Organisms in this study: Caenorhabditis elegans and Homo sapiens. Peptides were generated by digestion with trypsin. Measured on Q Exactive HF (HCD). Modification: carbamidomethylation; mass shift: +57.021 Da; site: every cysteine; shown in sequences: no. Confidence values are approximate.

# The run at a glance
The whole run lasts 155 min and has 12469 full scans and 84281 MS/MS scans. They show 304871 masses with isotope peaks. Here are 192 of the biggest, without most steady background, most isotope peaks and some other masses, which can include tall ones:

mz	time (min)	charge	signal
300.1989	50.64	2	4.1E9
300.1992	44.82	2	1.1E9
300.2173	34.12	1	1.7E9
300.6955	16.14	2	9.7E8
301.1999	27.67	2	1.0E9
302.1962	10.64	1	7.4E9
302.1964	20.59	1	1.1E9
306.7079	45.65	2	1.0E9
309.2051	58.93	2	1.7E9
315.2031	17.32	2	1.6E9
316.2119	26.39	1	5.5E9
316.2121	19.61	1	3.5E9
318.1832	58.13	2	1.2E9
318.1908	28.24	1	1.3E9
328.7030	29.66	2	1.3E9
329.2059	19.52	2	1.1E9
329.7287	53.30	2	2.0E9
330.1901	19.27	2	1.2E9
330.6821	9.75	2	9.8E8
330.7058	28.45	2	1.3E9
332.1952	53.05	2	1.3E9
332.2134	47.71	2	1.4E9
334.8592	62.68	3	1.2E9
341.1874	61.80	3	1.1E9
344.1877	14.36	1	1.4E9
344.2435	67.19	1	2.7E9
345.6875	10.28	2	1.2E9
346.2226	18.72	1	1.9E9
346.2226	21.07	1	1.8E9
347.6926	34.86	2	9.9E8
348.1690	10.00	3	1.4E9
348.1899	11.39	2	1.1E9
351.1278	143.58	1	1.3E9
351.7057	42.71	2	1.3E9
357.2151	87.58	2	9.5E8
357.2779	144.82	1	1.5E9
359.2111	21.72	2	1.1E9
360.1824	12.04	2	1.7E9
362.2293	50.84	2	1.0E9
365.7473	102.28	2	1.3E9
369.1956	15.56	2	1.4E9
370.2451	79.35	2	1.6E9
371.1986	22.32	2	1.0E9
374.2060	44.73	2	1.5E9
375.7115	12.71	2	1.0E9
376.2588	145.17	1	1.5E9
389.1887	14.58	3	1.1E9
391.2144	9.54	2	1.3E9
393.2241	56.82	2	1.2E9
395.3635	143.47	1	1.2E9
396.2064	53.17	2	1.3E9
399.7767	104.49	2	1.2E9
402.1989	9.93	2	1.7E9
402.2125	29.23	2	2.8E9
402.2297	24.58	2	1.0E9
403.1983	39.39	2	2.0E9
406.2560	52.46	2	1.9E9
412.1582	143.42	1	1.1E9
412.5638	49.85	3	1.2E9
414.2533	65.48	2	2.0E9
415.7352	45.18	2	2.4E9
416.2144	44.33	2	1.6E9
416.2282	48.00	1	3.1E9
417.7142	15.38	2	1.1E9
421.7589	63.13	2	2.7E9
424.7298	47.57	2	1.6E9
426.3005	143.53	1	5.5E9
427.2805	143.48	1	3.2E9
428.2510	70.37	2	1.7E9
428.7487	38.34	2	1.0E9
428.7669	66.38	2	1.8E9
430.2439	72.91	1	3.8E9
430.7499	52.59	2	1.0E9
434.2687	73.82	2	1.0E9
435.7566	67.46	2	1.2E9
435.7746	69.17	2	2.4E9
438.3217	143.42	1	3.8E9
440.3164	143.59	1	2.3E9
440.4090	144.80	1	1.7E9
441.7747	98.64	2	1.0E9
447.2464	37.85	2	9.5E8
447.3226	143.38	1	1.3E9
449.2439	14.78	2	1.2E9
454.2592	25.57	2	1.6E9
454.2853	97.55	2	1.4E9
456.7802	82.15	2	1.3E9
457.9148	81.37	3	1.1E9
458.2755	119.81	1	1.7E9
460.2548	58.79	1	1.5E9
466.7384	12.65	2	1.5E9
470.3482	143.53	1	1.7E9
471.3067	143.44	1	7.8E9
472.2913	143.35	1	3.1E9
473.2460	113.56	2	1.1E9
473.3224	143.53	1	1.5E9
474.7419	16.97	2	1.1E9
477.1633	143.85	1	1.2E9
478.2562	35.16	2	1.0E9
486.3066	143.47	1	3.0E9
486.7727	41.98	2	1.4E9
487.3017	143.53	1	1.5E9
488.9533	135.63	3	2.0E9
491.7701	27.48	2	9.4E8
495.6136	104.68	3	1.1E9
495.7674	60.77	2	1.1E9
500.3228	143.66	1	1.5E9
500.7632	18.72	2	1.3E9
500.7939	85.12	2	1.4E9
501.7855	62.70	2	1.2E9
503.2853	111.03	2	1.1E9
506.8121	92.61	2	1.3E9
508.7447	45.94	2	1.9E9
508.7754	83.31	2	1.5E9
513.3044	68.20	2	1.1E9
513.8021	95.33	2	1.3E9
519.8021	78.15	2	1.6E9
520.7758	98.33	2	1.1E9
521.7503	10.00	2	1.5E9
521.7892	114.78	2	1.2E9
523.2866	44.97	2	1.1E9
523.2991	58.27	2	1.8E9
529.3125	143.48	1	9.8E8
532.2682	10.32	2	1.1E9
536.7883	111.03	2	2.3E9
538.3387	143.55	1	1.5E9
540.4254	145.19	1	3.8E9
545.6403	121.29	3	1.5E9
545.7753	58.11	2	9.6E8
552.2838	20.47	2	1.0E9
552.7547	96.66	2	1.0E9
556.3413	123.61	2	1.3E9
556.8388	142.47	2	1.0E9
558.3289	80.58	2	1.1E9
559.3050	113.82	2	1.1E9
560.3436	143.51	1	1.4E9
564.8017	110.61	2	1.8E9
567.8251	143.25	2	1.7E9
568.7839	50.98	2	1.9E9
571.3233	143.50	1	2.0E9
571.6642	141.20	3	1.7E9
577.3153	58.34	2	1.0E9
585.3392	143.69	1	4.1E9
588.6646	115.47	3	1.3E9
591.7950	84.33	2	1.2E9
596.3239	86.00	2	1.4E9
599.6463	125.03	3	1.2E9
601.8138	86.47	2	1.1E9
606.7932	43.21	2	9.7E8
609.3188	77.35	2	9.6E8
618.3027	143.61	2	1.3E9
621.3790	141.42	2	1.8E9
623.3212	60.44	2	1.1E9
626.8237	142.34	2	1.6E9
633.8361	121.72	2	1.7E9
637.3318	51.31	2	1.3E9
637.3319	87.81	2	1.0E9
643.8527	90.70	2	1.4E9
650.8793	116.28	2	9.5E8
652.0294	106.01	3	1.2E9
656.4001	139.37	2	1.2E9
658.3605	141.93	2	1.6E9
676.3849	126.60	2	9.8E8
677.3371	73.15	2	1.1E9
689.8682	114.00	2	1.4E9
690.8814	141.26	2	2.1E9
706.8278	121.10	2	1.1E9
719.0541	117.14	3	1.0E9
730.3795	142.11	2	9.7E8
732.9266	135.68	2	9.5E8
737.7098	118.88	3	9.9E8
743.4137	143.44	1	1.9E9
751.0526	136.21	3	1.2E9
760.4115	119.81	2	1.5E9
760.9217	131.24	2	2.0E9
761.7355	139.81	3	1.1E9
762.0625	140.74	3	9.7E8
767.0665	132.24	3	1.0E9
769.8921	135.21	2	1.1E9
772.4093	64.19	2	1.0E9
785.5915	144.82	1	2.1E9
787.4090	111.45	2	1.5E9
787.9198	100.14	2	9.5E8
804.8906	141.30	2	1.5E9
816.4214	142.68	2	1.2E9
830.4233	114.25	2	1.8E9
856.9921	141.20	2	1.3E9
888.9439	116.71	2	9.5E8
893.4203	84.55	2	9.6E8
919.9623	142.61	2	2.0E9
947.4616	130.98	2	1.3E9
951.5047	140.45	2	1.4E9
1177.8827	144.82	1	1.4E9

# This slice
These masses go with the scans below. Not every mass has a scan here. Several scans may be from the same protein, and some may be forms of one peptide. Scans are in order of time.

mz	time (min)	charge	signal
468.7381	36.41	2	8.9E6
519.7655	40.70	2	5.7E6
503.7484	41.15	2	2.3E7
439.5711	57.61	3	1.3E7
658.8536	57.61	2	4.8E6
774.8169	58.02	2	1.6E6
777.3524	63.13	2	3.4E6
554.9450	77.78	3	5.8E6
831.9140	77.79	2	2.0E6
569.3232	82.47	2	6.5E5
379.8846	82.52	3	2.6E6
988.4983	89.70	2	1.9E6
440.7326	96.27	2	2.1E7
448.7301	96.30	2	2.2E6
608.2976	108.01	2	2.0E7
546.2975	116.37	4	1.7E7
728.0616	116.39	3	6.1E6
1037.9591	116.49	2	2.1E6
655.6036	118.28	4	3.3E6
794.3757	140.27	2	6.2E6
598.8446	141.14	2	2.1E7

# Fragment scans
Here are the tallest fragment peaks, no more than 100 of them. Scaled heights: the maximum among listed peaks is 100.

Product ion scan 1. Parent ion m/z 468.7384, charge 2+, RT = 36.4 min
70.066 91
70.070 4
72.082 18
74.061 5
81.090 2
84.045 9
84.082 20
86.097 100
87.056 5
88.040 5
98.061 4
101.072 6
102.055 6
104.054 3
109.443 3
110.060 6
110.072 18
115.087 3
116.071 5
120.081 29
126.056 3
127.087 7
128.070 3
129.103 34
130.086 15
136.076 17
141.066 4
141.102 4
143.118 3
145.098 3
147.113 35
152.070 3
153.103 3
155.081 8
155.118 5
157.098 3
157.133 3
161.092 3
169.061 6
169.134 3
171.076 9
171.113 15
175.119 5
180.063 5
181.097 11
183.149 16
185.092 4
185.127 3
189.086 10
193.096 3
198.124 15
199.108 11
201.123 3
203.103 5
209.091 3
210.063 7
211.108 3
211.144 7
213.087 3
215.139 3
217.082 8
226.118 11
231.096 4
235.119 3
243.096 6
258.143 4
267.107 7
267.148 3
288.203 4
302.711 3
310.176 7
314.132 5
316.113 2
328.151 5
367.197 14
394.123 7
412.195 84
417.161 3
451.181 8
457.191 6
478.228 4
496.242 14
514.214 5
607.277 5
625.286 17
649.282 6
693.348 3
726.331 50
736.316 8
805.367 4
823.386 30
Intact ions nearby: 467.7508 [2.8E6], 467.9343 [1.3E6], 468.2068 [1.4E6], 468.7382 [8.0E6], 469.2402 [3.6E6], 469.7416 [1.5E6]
Fragment ions: 70.066 imm P, 74.061 imm T, 84.045 imm E-H2O, 84.082 imm K-NH3, 86.097 imm L/I, 102.055 imm E, 129.103 y1-H2O, 130.086 y1-NH3, 136.076 imm Y, 147.113 y1, 171.113 internal PT-CO, 181.097 internal PT-H2O, 183.149 a2, 199.108 internal PT, 203.103 internal TE-CO, 211.144 b2, 213.087 internal TE-H2O, 231.096 internal TE, 310.176 y2, 316.113 internal EEG, 328.151 internal PTE, 367.197 y3, 412.195 y7^2, 417.161 internal TEEG, 457.191 internal PTEE, 478.228 y4-H2O, 496.242 y4, 514.214 internal PTEEG, 607.277 y5-H2O, 625.286 y5, 726.331 y6, 805.367 y7-H2O, 823.386 y7
Sequence: LPTEEGYK
Match probability: 99%
Other possibilities: -
Protein: Phospholipase A2 (CELE_F35C11.5, Q20022)

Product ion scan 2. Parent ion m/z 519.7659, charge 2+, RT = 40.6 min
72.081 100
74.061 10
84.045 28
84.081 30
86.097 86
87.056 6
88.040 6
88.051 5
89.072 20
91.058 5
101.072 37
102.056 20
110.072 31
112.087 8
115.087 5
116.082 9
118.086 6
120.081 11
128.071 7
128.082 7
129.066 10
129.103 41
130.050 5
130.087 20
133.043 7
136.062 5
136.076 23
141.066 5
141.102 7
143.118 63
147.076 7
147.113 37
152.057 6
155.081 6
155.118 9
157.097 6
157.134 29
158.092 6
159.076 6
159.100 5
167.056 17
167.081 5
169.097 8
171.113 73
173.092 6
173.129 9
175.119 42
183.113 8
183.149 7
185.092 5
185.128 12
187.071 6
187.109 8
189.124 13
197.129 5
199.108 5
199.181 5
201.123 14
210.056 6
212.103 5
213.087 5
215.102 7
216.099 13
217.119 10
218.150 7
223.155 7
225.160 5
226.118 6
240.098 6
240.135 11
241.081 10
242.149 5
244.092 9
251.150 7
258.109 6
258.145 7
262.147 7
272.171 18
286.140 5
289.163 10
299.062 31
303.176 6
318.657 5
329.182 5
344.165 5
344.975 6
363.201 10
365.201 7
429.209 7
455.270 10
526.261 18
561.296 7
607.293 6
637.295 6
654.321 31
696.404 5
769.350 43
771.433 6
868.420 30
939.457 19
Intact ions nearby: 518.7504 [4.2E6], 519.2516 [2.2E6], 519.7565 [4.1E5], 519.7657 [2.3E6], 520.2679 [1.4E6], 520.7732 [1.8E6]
Fragment ions: 72.081 imm V, 74.061 imm T, 84.045 imm Q-NH3, 88.040 imm D, 101.072 imm Q, 112.087 imm R-NH3, 136.076 imm Y, 143.118 a2, 158.092 y1-NH3, 171.113 b2, 175.119 y1, 262.147 y2, 286.140 internal AVD, 318.657 y5-H2O^2, 363.201 y3, 526.261 y4, 637.295 y5-NH3, 654.321 y5, 769.350 y6, 868.420 y7, 939.457 y8
Sequence: VAVDQYTSR
Match probability: 99%
Other possibilities: -
Protein: Tripeptidyl-peptidase 2 (tpp-2, Q09541)

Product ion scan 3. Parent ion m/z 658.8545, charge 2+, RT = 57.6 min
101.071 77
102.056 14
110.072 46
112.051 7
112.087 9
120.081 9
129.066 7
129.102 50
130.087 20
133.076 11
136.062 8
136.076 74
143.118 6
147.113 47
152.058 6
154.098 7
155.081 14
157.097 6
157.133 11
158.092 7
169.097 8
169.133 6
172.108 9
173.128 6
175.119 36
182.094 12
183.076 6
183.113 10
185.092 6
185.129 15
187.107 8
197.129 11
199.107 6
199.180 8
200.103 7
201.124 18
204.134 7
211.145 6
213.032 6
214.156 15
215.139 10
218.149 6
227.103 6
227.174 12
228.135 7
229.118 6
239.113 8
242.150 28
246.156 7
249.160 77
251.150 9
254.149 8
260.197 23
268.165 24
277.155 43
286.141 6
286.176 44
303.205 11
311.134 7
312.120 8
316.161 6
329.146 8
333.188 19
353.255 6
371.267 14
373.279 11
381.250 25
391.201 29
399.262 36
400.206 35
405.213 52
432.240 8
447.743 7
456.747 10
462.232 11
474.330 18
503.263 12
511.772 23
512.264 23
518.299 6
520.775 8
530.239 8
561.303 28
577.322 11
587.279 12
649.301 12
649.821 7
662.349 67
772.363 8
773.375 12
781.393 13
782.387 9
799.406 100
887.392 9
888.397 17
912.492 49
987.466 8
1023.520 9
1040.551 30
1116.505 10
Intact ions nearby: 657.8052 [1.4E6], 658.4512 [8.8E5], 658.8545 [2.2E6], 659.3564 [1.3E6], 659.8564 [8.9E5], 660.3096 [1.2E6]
Fragment ions: 101.071 imm Q, 102.056 imm E, 110.072 imm H, 112.087 imm R-NH3, 136.076 imm Y, 158.092 y1-NH3, 173.128 internal TV-CO, 175.119 y1, 183.113 internal TV-H2O, 201.124 internal TV, 214.156 internal LQ-CO, 229.118 internal VE, 239.113 internal HT, 242.150 internal LQ, 246.156 y2, 249.160 a2, 251.150 internal IH, 277.155 b2, 316.161 y3-NH3, 333.188 y3, 391.201 y7-H2O^2, 400.206 y7^2, 405.213 b3, 447.743 y8-H2O^2, 456.747 y8^2, 462.232 y4, 511.772 y9-H2O^2, 512.264 y9-NH3^2, 518.299 b4, 520.775 y9^2, 561.303 y5, 577.322 y10^2, 662.349 y6, 781.393 y7-H2O, 782.387 y7-NH3, 799.406 y7, 912.492 y8, 1023.520 y9-NH3, 1040.551 y9
Sequence: YLQIHTVESAR
Match probability: 99%
Other possibilities: -
Protein: Phospholipase A2 (CELE_F35C11.5, Q20022)

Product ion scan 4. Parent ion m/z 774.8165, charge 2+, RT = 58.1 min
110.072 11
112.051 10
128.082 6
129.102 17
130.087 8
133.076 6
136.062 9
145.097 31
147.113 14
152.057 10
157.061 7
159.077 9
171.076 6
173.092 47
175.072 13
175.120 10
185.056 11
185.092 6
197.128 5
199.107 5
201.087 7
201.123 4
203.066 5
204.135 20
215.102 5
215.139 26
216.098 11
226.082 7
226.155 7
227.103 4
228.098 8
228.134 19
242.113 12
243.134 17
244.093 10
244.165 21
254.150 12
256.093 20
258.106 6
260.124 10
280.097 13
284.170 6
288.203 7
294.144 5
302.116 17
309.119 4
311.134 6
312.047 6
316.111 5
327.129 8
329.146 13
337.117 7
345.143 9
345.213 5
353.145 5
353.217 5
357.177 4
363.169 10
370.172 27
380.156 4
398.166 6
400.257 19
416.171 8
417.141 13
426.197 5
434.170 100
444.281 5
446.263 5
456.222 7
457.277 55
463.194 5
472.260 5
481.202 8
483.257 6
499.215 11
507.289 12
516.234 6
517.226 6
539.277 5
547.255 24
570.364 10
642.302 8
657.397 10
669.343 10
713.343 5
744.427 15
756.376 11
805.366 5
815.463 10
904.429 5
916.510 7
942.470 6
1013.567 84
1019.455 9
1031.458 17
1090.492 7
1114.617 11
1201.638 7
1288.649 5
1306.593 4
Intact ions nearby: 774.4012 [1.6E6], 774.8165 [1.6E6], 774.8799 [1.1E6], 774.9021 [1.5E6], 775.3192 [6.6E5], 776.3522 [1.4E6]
Fragment ions: nothing assigned
Sequence: unidentified
Part of the spectrum fits: TASSSTPTASSIGPVGK, charge 2, m/z 774.40; its peaks: 147.113 y1, 173.092 b2, 204.135 y2, 260.124 b3, 400.257 y4, 457.277 y5, 570.364 y6, 657.397 y7, 744.427 y8, 815.463 y9, 916.510 y10, 1013.567 y11, 1114.617 y12, 1201.638 y13

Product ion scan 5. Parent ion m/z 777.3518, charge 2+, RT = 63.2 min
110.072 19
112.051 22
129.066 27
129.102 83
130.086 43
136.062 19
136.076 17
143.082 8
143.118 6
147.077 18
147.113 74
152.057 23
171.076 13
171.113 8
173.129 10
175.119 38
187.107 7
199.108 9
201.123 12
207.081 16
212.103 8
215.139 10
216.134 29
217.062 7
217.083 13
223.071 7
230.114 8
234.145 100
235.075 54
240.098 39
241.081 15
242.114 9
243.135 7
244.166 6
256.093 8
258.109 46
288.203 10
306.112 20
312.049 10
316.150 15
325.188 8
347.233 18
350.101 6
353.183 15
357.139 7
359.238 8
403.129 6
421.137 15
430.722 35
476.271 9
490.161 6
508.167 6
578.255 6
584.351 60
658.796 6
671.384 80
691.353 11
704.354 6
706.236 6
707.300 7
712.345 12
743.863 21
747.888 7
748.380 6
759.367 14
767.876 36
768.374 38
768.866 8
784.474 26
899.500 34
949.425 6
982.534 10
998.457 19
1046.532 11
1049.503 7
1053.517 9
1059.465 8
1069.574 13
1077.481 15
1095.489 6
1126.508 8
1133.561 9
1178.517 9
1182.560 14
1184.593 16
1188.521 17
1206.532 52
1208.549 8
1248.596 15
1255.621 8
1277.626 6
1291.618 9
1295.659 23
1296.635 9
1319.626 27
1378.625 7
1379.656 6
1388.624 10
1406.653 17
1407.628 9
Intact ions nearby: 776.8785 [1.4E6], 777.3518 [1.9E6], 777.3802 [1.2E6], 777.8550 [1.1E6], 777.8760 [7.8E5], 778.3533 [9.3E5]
Fragment ions: 171.076 b2-CH4SO, 175.119 y1, 207.081 a2, 217.062 b2-H2O, 235.075 b2, 242.114 b3-CH4SO, 288.203 y2, 306.112 b3, 316.150 internal DIS, 350.101 internal DSM[Oxidation], 357.139 b4-CH4SO, 359.238 y3, 403.129 b4-H2O, 421.137 b4, 490.161 b5-H2O, 508.167 b5, 584.351 y5, 671.384 y6, 706.236 b7-CH4SO, 784.474 y7, 899.500 y8, 982.534 y9-CH4SO, 1046.532 y9, 1133.561 y10, 1184.593 y11-CH4SO, 1248.596 y11, 1255.621 y12-CH4SO, 1319.626 y12, 1406.653 y13
Sequence: M[Oxidation]SADSM[Oxidation]DISPQAIR
Match probability: 99%
Other possibilities: -
Protein: LDL receptor repeat-containing protein egg-1 (egg-1, Q09967)

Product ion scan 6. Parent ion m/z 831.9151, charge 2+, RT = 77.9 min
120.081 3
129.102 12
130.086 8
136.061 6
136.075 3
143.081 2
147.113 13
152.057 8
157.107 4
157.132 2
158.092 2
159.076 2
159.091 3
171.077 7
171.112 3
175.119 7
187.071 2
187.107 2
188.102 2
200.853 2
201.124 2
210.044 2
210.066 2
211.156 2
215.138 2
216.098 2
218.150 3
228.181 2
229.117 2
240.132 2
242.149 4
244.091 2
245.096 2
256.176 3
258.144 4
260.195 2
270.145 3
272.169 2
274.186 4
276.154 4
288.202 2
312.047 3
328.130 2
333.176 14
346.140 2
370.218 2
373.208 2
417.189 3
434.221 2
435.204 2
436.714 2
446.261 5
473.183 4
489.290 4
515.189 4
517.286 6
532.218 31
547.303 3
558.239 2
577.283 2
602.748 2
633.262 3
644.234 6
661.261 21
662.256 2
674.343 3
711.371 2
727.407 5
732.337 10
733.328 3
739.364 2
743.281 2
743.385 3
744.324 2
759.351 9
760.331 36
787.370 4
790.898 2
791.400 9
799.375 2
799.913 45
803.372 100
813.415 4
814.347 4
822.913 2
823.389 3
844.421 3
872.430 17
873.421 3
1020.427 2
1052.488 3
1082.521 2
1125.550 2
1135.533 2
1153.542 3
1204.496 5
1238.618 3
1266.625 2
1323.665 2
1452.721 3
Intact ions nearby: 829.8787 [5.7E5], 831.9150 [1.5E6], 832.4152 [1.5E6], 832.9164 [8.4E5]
Fragment ions: 120.081 imm F, 129.102 y1-H2O, 130.086 y1-NH3, 147.113 y1, 228.181 a2, 256.176 b2, 258.144 y2-H2O, 276.154 y2, 333.176 y3, 370.218 b3, 436.714 b7^2, 446.261 y4, 489.290 a4, 517.286 b4, 547.303 y5, 743.385 b6, 791.400 y7, 799.913 p-CH4SO^2, 822.913 p-H2O^2, 823.389 p-NH3^2, 872.430 b7, 1323.665 b12-CH4SO
Sequence: RVNFPEEPM[Oxidation]TLGEK
Match probability: 99%
Other possibilities: -
Protein: LDL receptor repeat-containing protein egg-1 (egg-1, Q09967)

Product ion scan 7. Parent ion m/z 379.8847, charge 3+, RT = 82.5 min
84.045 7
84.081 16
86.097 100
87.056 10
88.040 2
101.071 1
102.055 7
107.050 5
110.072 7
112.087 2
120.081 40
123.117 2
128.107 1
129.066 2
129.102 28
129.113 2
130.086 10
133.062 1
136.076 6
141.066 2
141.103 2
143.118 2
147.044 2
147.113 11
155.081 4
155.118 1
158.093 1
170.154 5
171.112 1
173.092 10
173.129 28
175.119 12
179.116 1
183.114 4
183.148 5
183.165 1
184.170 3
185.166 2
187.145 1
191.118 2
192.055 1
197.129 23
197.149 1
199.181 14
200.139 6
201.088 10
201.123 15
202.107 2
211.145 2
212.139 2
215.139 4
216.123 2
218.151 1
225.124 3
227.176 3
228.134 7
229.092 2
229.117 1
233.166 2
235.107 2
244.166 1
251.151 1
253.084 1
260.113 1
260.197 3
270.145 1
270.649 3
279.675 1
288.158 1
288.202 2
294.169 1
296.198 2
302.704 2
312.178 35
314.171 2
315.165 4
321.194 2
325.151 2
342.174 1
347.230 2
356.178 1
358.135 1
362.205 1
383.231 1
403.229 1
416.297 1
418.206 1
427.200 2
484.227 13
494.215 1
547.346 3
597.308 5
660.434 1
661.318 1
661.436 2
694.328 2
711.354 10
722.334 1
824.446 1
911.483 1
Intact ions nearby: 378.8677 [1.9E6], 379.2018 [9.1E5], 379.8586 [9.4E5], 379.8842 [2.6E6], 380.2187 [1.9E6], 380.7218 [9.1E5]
Fragment ions: 86.097 imm L/I, 87.056 imm N, 88.040 imm D, 110.072 imm H, 112.087 imm R-NH3, 129.113 imm R, 158.093 y1-NH3, 175.119 y1, 199.181 a2, 227.176 b2, 294.169 y2-H2O, 296.198 b3-H2O, 312.178 y2, 315.165 internal SLN, 356.178 y6^2, 427.200 y3, 484.227 y4, 597.308 y5, 694.328 y6-NH3, 711.354 y6, 824.446 y7, 911.483 y8
Sequence: ILSLNIGDHR
Match probability: 99%
Other possibilities: -
Protein: Tripeptidyl-peptidase 2 (tpp-2, Q09541)

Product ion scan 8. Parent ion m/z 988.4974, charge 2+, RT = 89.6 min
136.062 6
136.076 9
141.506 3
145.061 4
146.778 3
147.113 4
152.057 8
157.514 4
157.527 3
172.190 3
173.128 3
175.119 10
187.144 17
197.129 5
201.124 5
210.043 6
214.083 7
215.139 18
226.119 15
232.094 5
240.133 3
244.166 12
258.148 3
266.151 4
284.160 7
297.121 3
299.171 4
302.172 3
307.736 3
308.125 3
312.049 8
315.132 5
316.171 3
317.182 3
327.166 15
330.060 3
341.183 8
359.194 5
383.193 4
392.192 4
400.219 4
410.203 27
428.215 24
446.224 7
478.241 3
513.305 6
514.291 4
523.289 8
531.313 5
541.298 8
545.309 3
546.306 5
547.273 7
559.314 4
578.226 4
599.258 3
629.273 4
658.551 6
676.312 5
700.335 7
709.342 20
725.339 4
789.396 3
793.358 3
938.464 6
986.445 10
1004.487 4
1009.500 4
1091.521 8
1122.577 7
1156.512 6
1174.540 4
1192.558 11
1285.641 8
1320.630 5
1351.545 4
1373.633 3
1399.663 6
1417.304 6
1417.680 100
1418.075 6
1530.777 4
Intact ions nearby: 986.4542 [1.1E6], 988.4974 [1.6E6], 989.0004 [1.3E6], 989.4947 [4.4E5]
Fragment ions: 145.061 internal SG, 147.113 y1, 173.128 internal LS-CO, 187.144 a2, 197.129 b2-H2O, 201.124 internal LS, 214.083 internal SGS-H2O, 215.139 b2, 226.119 internal PQ, 232.094 internal SGS, 244.166 y2, 284.160 b3-H2O, 302.172 b3, 327.166 internal PQT, 341.183 b4-H2O, 359.194 b4, 428.215 b5-H2O, 446.224 b5, 531.313 a6, 541.298 b6-H2O, 547.273 y5, 559.314 b6, 676.312 y6, 700.335 y13-H2O^2, 709.342 y13^2, 789.396 y7, 1004.487 y9, 1091.521 y10, 1192.558 y11, 1320.630 y12, 1399.663 y13-H2O, 1417.680 y13, 1530.777 y14
Sequence: TLSGSIPQTSTNLEDSTPK
Match probability: 99%
Other possibilities: -
Protein: RNA helicase (ddx-19, Q22308)

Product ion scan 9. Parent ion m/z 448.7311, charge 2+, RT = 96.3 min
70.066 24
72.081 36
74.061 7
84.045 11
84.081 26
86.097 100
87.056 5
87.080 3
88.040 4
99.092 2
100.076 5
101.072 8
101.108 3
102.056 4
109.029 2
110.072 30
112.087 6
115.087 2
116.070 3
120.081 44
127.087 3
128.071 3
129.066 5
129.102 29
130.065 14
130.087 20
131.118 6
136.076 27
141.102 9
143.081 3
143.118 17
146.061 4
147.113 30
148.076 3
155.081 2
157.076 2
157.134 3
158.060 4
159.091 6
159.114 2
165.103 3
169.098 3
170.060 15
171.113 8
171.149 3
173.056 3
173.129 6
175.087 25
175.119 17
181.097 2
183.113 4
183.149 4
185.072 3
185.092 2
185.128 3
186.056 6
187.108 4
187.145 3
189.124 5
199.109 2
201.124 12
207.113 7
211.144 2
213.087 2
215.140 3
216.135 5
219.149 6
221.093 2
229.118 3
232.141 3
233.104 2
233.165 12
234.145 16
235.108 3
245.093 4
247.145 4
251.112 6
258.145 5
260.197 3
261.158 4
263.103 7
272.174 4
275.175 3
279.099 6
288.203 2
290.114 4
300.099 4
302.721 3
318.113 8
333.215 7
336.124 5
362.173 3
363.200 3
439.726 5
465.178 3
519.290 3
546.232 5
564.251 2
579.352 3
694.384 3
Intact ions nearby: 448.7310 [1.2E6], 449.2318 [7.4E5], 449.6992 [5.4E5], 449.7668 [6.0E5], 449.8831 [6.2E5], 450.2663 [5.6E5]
Fragment ions: 72.081 imm V, 84.081 imm K-NH3, 88.040 imm D, 101.108 imm K, 120.081 imm F, 129.102 y1-H2O, 130.087 y1-NH3, 147.113 y1, 159.091 imm W, 175.087 a1, 216.135 y2-H2O, 234.145 y2, 290.114 a2, 300.099 b2-H2O, 318.113 b2, 333.215 y3, 362.173 internal DFV, 439.726 p-H2O^2, 465.178 b3, 546.232 b4-H2O, 564.251 b4, 579.352 y5, 694.384 y6
Sequence: W[Oxidation]DFVVSK
Match probability: 90%
Other possibilities: -
Protein: V-type proton ATPase catalytic subunit A (vha-13, Q9XW92)

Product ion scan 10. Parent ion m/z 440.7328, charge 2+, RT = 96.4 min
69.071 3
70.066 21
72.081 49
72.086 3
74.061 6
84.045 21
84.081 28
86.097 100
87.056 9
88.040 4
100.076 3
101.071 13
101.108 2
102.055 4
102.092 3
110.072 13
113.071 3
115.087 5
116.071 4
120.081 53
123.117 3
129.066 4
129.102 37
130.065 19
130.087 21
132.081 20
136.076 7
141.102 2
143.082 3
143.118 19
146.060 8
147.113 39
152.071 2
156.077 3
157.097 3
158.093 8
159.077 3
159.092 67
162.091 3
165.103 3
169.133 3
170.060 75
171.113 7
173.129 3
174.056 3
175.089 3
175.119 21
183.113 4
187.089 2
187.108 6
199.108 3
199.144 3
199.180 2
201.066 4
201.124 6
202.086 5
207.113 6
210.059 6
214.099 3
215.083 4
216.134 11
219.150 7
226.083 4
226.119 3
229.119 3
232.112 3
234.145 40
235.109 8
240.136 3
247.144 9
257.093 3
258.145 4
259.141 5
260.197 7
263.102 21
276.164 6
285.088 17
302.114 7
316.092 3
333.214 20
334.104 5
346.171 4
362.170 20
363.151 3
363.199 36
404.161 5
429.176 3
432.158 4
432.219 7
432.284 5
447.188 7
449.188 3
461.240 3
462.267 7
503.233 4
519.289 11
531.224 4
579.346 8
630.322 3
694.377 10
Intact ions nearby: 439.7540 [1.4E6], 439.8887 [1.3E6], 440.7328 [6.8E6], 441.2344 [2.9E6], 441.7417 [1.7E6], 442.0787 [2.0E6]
Compared with scan 9, this peptide measures about 16.00 Da lighter. Shared peaks include scan 9's y1, y2, y3, y5 and y6. Moved by the same mass: scan 9's b2 to 302.114.
Fragment ions: 72.081 imm V, 84.081 imm K-NH3, 88.040 imm D, 101.108 imm K, 120.081 imm F, 129.102 y1-H2O, 130.087 y1-NH3, 147.113 y1, 159.092 imm W, 216.134 y2-H2O, 234.145 y2, 302.114 b2, 333.214 y3, 362.170 internal DFV, 432.219 p-NH3^2, 432.284 y4, 461.240 internal DFVV, 579.346 y5, 694.377 y6
Sequence: WDFVVSK
Match probability: 99%
Other possibilities: -
Protein: V-type proton ATPase catalytic subunit A (vha-13, Q9XW92)

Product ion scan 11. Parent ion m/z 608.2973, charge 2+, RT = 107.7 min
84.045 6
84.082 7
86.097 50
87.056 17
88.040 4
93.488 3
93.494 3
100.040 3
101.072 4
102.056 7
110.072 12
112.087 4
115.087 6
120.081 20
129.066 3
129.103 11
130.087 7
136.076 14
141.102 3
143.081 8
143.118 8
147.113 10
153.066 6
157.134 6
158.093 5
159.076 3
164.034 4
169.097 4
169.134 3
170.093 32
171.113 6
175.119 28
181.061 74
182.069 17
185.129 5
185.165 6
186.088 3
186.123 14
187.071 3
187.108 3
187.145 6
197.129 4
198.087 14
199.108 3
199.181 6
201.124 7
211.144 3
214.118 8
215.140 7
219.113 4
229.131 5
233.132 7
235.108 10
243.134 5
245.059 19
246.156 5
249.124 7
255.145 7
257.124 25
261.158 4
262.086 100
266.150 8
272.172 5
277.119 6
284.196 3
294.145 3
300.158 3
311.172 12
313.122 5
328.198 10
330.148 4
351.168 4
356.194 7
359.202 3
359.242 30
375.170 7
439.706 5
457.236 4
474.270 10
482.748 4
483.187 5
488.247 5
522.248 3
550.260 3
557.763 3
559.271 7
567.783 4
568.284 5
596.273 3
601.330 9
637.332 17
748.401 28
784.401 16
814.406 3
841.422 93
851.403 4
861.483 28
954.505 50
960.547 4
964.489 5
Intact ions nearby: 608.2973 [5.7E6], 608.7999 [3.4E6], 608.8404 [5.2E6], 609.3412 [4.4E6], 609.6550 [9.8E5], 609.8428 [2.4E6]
Fragment ions: 86.097 imm L/I, 87.056 a1, 88.040 imm D, 112.087 imm R-NH3, 120.081 imm F, 136.076 imm Y, 143.118 internal IG-CO, 157.134 internal LA-CO, 158.093 y1-NH3, 171.113 internal IG, 175.119 y1, 185.129 internal LA, 198.087 b2-CH4SO, 229.131 y2-NH3, 245.059 b2-NH3, 246.156 y2, 262.086 b2, 300.158 internal DLA, 311.172 b3-CH4SO, 359.242 y3, 375.170 b3, 457.236 y4-NH3, 474.270 y4, 483.187 internal GFYD, 637.332 y5, 784.401 y6, 841.422 y7, 954.505 y8
Sequence: NM[Oxidation]IGFYDLAR
Match probability: 99%
Other possibilities: -
Protein: V-type proton ATPase catalytic subunit A (vha-13, Q9XW92)

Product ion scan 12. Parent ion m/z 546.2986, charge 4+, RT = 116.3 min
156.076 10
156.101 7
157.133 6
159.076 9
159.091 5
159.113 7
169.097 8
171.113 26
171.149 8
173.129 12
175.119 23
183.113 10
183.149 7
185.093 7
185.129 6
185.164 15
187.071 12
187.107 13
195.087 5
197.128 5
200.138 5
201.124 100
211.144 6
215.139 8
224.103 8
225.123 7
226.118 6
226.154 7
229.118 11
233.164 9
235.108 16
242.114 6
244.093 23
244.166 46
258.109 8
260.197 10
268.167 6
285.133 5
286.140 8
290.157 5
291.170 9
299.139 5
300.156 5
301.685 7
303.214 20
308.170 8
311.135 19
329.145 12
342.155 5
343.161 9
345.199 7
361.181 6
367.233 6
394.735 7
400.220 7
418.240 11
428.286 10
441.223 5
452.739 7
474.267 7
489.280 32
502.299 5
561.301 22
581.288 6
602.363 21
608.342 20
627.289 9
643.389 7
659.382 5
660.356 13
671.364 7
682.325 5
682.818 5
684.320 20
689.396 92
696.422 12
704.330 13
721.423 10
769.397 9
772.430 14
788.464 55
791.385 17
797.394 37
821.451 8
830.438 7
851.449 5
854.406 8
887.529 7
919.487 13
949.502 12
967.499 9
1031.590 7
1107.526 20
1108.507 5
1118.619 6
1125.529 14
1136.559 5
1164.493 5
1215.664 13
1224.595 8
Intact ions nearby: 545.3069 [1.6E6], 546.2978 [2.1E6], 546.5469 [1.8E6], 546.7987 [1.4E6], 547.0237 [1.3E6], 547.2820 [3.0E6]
Fragment ions: 171.113 b2, 224.103 internal PSG-H2O, 242.114 internal PSG, 268.167 internal GIP, 286.140 b3, 300.156 internal LAD, 301.685 y5^2, 303.214 y2, 308.170 internal HGI, 329.145 internal PSGS, 342.155 internal FHG, 343.161 internal VDQ, 345.199 y6^2, 394.735 y7^2, 418.240 y3, 441.223 internal VFHG, 489.280 y4, 602.363 y5, 608.342 y12^2, 671.364 y19^3, 689.396 y6, 769.397 a7, 788.464 y7, 797.394 b7, 887.529 y8, 967.499 b9, 1031.590 y10, 1118.619 y11, 1215.664 y12
Sequence: AVDQVFHGIPSGSVVSLADRK
Match probability: 99%
Other possibilities: -
Protein: Large ribosomal subunit protein uL15m (mrpl-15, Q9BPN6)

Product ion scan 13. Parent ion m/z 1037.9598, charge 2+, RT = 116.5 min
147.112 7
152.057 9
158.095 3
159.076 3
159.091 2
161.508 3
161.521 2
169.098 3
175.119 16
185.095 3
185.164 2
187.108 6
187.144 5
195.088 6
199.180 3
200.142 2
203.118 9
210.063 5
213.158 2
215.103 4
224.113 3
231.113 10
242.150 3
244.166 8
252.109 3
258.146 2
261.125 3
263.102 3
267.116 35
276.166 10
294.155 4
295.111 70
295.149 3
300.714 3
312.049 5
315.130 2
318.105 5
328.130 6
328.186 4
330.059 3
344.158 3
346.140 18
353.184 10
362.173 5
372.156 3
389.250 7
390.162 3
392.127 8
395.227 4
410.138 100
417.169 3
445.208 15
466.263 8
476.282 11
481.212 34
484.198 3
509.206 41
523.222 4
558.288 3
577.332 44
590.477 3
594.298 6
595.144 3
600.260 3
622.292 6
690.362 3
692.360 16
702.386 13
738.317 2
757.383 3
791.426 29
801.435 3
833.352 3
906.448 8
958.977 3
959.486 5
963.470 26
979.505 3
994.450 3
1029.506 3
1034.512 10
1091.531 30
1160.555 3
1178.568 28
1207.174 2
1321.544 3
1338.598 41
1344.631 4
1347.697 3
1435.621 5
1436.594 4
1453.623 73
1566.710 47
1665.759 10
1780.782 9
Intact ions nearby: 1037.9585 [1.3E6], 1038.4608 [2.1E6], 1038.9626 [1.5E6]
Fragment ions: 158.095 y1-NH3, 175.119 y1, 185.164 internal VI-CO, 187.108 internal DV-CO, 213.158 internal VI, 215.103 internal DV, 231.113 b2-CH4SO, 263.102 internal FD, 267.116 a2, 276.166 y2, 295.111 b2, 328.186 internal DVI, 346.140 b3-CH4SO, 362.173 internal FDV, 389.250 y3, 392.127 b3-H2O, 410.138 b3, 445.208 b4-CH4SO, 476.282 y4, 481.212 a4, 509.206 b4, 577.332 y5, 594.298 a5, 622.292 b5, 692.360 y6, 791.426 y7, 833.352 b7-CH4SO, 906.448 y8, 963.470 y9, 1034.512 y10, 1091.531 y11, 1160.555 y12-H2O, 1178.568 y12, 1338.598 y13, 1435.621 y14-H2O, 1436.594 y14-NH3, 1453.623 y14, 1566.710 y15, 1665.759 y16, 1780.782 y17
Sequence: M[Oxidation]FDVIDCSGAGDVDTSITR
Match probability: 99%
Other possibilities: -
Protein: Tripeptidyl-peptidase 2 (tpp-2, Q09541)

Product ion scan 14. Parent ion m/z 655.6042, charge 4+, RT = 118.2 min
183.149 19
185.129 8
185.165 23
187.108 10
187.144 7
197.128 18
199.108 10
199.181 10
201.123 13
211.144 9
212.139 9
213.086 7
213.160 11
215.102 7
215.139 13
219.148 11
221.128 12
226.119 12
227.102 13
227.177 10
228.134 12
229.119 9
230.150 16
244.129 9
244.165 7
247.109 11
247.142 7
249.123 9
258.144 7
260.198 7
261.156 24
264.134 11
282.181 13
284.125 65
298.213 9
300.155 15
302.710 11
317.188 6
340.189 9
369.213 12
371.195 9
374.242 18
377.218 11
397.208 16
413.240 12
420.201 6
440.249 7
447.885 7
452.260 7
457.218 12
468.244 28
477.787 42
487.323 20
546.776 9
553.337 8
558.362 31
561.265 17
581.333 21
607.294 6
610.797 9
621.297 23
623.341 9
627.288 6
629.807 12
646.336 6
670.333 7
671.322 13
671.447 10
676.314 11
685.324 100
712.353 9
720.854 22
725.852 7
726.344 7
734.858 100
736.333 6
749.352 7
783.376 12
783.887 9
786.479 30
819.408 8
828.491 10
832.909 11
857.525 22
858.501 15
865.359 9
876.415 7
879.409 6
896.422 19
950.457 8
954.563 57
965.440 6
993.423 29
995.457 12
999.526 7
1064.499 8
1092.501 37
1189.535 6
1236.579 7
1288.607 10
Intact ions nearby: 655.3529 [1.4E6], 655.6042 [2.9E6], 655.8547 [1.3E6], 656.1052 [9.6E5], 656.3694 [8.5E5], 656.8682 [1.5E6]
Fragment ions: 221.128 a2, 244.129 y2-NH3, 244.165 y4^2, 249.123 b2, 261.156 y2, 284.125 internal PAD, 298.213 internal IAL, 300.155 internal ADI, 371.195 internal ADIA, 374.242 y3, 377.218 b3, 397.208 internal PADI, 413.240 internal DIAL, 457.218 b12^3, 468.244 internal PADIA, 477.787 y9^2, 487.323 y4, 558.362 y5, 581.333 internal PADIAL, 621.297 b11^2, 671.447 y6, 676.314 b12-H2O^2, 685.324 b12^2, 725.852 b13-H2O^2, 726.344 b13-NH3^2, 734.858 b13^2, 783.376 b14^2, 786.479 y7, 832.909 b15^2, 954.563 y9
Sequence: FTKPATEEAHEQVPVPADIALLNK via the M+1 peak
Match probability: 99%
Other possibilities: -
Protein: RNA helicase (ddx-19, Q22308)

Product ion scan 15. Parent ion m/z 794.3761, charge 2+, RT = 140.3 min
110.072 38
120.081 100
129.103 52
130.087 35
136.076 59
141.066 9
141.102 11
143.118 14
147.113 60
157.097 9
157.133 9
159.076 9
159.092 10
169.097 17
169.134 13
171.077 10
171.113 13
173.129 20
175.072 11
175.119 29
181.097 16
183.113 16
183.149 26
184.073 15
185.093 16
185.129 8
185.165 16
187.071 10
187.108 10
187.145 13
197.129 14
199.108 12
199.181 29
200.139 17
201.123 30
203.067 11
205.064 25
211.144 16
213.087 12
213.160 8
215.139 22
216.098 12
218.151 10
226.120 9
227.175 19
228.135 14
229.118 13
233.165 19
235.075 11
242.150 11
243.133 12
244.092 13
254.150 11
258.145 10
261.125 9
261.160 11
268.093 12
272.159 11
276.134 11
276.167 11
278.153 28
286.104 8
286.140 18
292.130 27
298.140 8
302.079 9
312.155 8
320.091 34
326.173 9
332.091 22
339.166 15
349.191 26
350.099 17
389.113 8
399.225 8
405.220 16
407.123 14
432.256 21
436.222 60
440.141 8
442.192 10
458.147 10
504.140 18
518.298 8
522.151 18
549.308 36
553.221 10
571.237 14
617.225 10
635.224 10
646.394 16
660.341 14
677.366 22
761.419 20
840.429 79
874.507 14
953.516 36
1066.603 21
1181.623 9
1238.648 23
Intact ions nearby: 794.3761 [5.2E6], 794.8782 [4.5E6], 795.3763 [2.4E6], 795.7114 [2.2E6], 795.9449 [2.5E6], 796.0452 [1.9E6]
Fragment ions: 129.103 y1-H2O, 130.087 y1-NH3, 136.076 imm Y, 147.113 y1, 175.072 a2, 203.067 b2, 254.150 internal LSA-H2O, 261.125 y2-NH3, 272.159 internal LSA, 278.153 y2, 286.104 b3-CH4SO, 286.140 internal GDL, 320.091 internal M[Oxidation]GD, 332.091 b3-H2O, 349.191 y3, 350.099 b3, 389.113 b4-H2O, 399.225 internal GDLI, 407.123 b4, 436.222 y4, 504.140 b5-H2O, 518.298 internal LIYQ, 522.151 b5, 549.308 y5, 571.237 b6-CH4SO, 617.225 b6-H2O, 660.341 y6-NH3, 677.366 y6, 840.429 y7, 953.516 y8, 1066.603 y9, 1181.623 y10, 1238.648 y11
Sequence: DSM[Oxidation]GDLIYQLSAMK
Match probability: 99%
Other possibilities: -
Protein: V-type proton ATPase catalytic subunit A (vha-13, Q9XW92)

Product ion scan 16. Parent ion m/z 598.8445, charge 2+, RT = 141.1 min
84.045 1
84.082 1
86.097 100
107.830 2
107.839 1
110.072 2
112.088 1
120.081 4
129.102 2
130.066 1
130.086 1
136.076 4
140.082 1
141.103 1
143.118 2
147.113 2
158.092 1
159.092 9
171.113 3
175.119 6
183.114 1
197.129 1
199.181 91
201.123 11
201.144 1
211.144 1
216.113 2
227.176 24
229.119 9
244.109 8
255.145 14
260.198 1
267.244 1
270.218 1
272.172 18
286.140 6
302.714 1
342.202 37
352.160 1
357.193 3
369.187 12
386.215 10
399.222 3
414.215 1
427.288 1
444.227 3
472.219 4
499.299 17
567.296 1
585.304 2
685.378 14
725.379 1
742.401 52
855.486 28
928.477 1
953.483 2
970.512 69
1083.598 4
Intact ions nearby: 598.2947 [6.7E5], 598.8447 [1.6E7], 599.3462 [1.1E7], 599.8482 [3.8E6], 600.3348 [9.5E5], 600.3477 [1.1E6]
Fragment ions: 86.097 imm L/I, 112.088 imm R-NH3, 143.118 internal LG-CO, 158.092 y1-NH3, 159.092 imm W, 171.113 internal LG, 175.119 y1, 199.181 a2, 201.123 internal ID-CO, 216.113 internal GW-CO, 227.176 b2, 229.119 internal ID, 244.109 internal GW, 255.145 y2-NH3, 272.172 y2, 286.140 internal DLG, 342.202 b3, 357.193 internal LGW, 369.187 y3-NH3, 386.215 y3, 399.222 internal IDLG, 414.215 internal WIN, 472.219 internal DLGW, 499.299 y4, 685.378 y5, 725.379 y6-NH3, 742.401 y6, 855.486 y7, 953.483 y8-NH3, 970.512 y8, 1083.598 y9
Sequence: LIDLGWINPR
Match probability: 99%
Other possibilities: -
Protein: Large ribosomal subunit protein uL15m (mrpl-15, Q9BPN6)

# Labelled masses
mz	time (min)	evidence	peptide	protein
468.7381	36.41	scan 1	LPTEEGYK	Phospholipase A2 (Q20022)
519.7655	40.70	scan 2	VAVDQYTSR	tpp-2
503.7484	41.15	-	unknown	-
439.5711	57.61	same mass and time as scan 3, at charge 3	YLQIHTVESAR	Phospholipase A2 (Q20022)
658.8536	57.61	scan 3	YLQIHTVESAR	Phospholipase A2 (Q20022)
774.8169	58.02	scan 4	unknown	-
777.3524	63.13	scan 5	M[Oxidation]SADSM[Oxidation]DISPQAIR	egg-1
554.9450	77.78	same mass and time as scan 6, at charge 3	RVNFPEEPM[Oxidation]TLGEK	egg-1
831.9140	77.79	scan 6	RVNFPEEPM[Oxidation]TLGEK	egg-1
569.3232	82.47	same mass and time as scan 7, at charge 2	ILSLNIGDHR	tpp-2
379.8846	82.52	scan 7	ILSLNIGDHR	tpp-2
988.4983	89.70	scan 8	TLSGSIPQTSTNLEDSTPK	ddx-19
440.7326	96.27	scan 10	WDFVVSK	vha-13
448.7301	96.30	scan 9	W[Oxidation]DFVVSK	vha-13
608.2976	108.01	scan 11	NM[Oxidation]IGFYDLAR	vha-13
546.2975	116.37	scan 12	AVDQVFHGIPSGSVVSLADRK	mrpl-15
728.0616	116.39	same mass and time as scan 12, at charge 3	AVDQVFHGIPSGSVVSLADRK	mrpl-15
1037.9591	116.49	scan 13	M[Oxidation]FDVIDCSGAGDVDTSITR	tpp-2
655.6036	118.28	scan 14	FTKPATEEAHEQVPVPADIALLNK via the M+1 peak	ddx-19
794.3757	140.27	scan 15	DSM[Oxidation]GDLIYQLSAMK	vha-13
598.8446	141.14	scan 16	LIDLGWINPR	mrpl-15

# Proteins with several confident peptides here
- Scans 1 and 3: 2 peptides of Phospholipase A2 (CELE_F35C11.5, Q20022). These scans cover residues 110-117 and 285-295 of its 305 residues.
- Scans 2, 7 and 13: 3 peptides of Tripeptidyl-peptidase 2 (tpp-2, Q09541). These scans cover residues 113-131, 341-350 and 698-706 of its 1374 residues.
- Scans 5 and 6: 2 peptides of LDL receptor repeat-containing protein egg-1 (egg-1, Q09967). These scans cover residues 10-23 and 78-91 of its 551 residues.
- Scans 8 and 14: 2 peptides of RNA helicase (ddx-19, Q22308). These scans cover residues 152-170 and 566-589 of its 1022 residues.
- Scans 9, 10, 11 and 15: 3 peptides of V-type proton ATPase catalytic subunit A (vha-13, Q9XW92). These scans cover residues 122-128, 532-541 and 561-574 of its 606 residues.
- Scans 12 and 16: 2 peptides of Large ribosomal subunit protein uL15m (mrpl-15, Q9BPN6). These scans cover residues 104-113 and 255-275 of its 298 residues.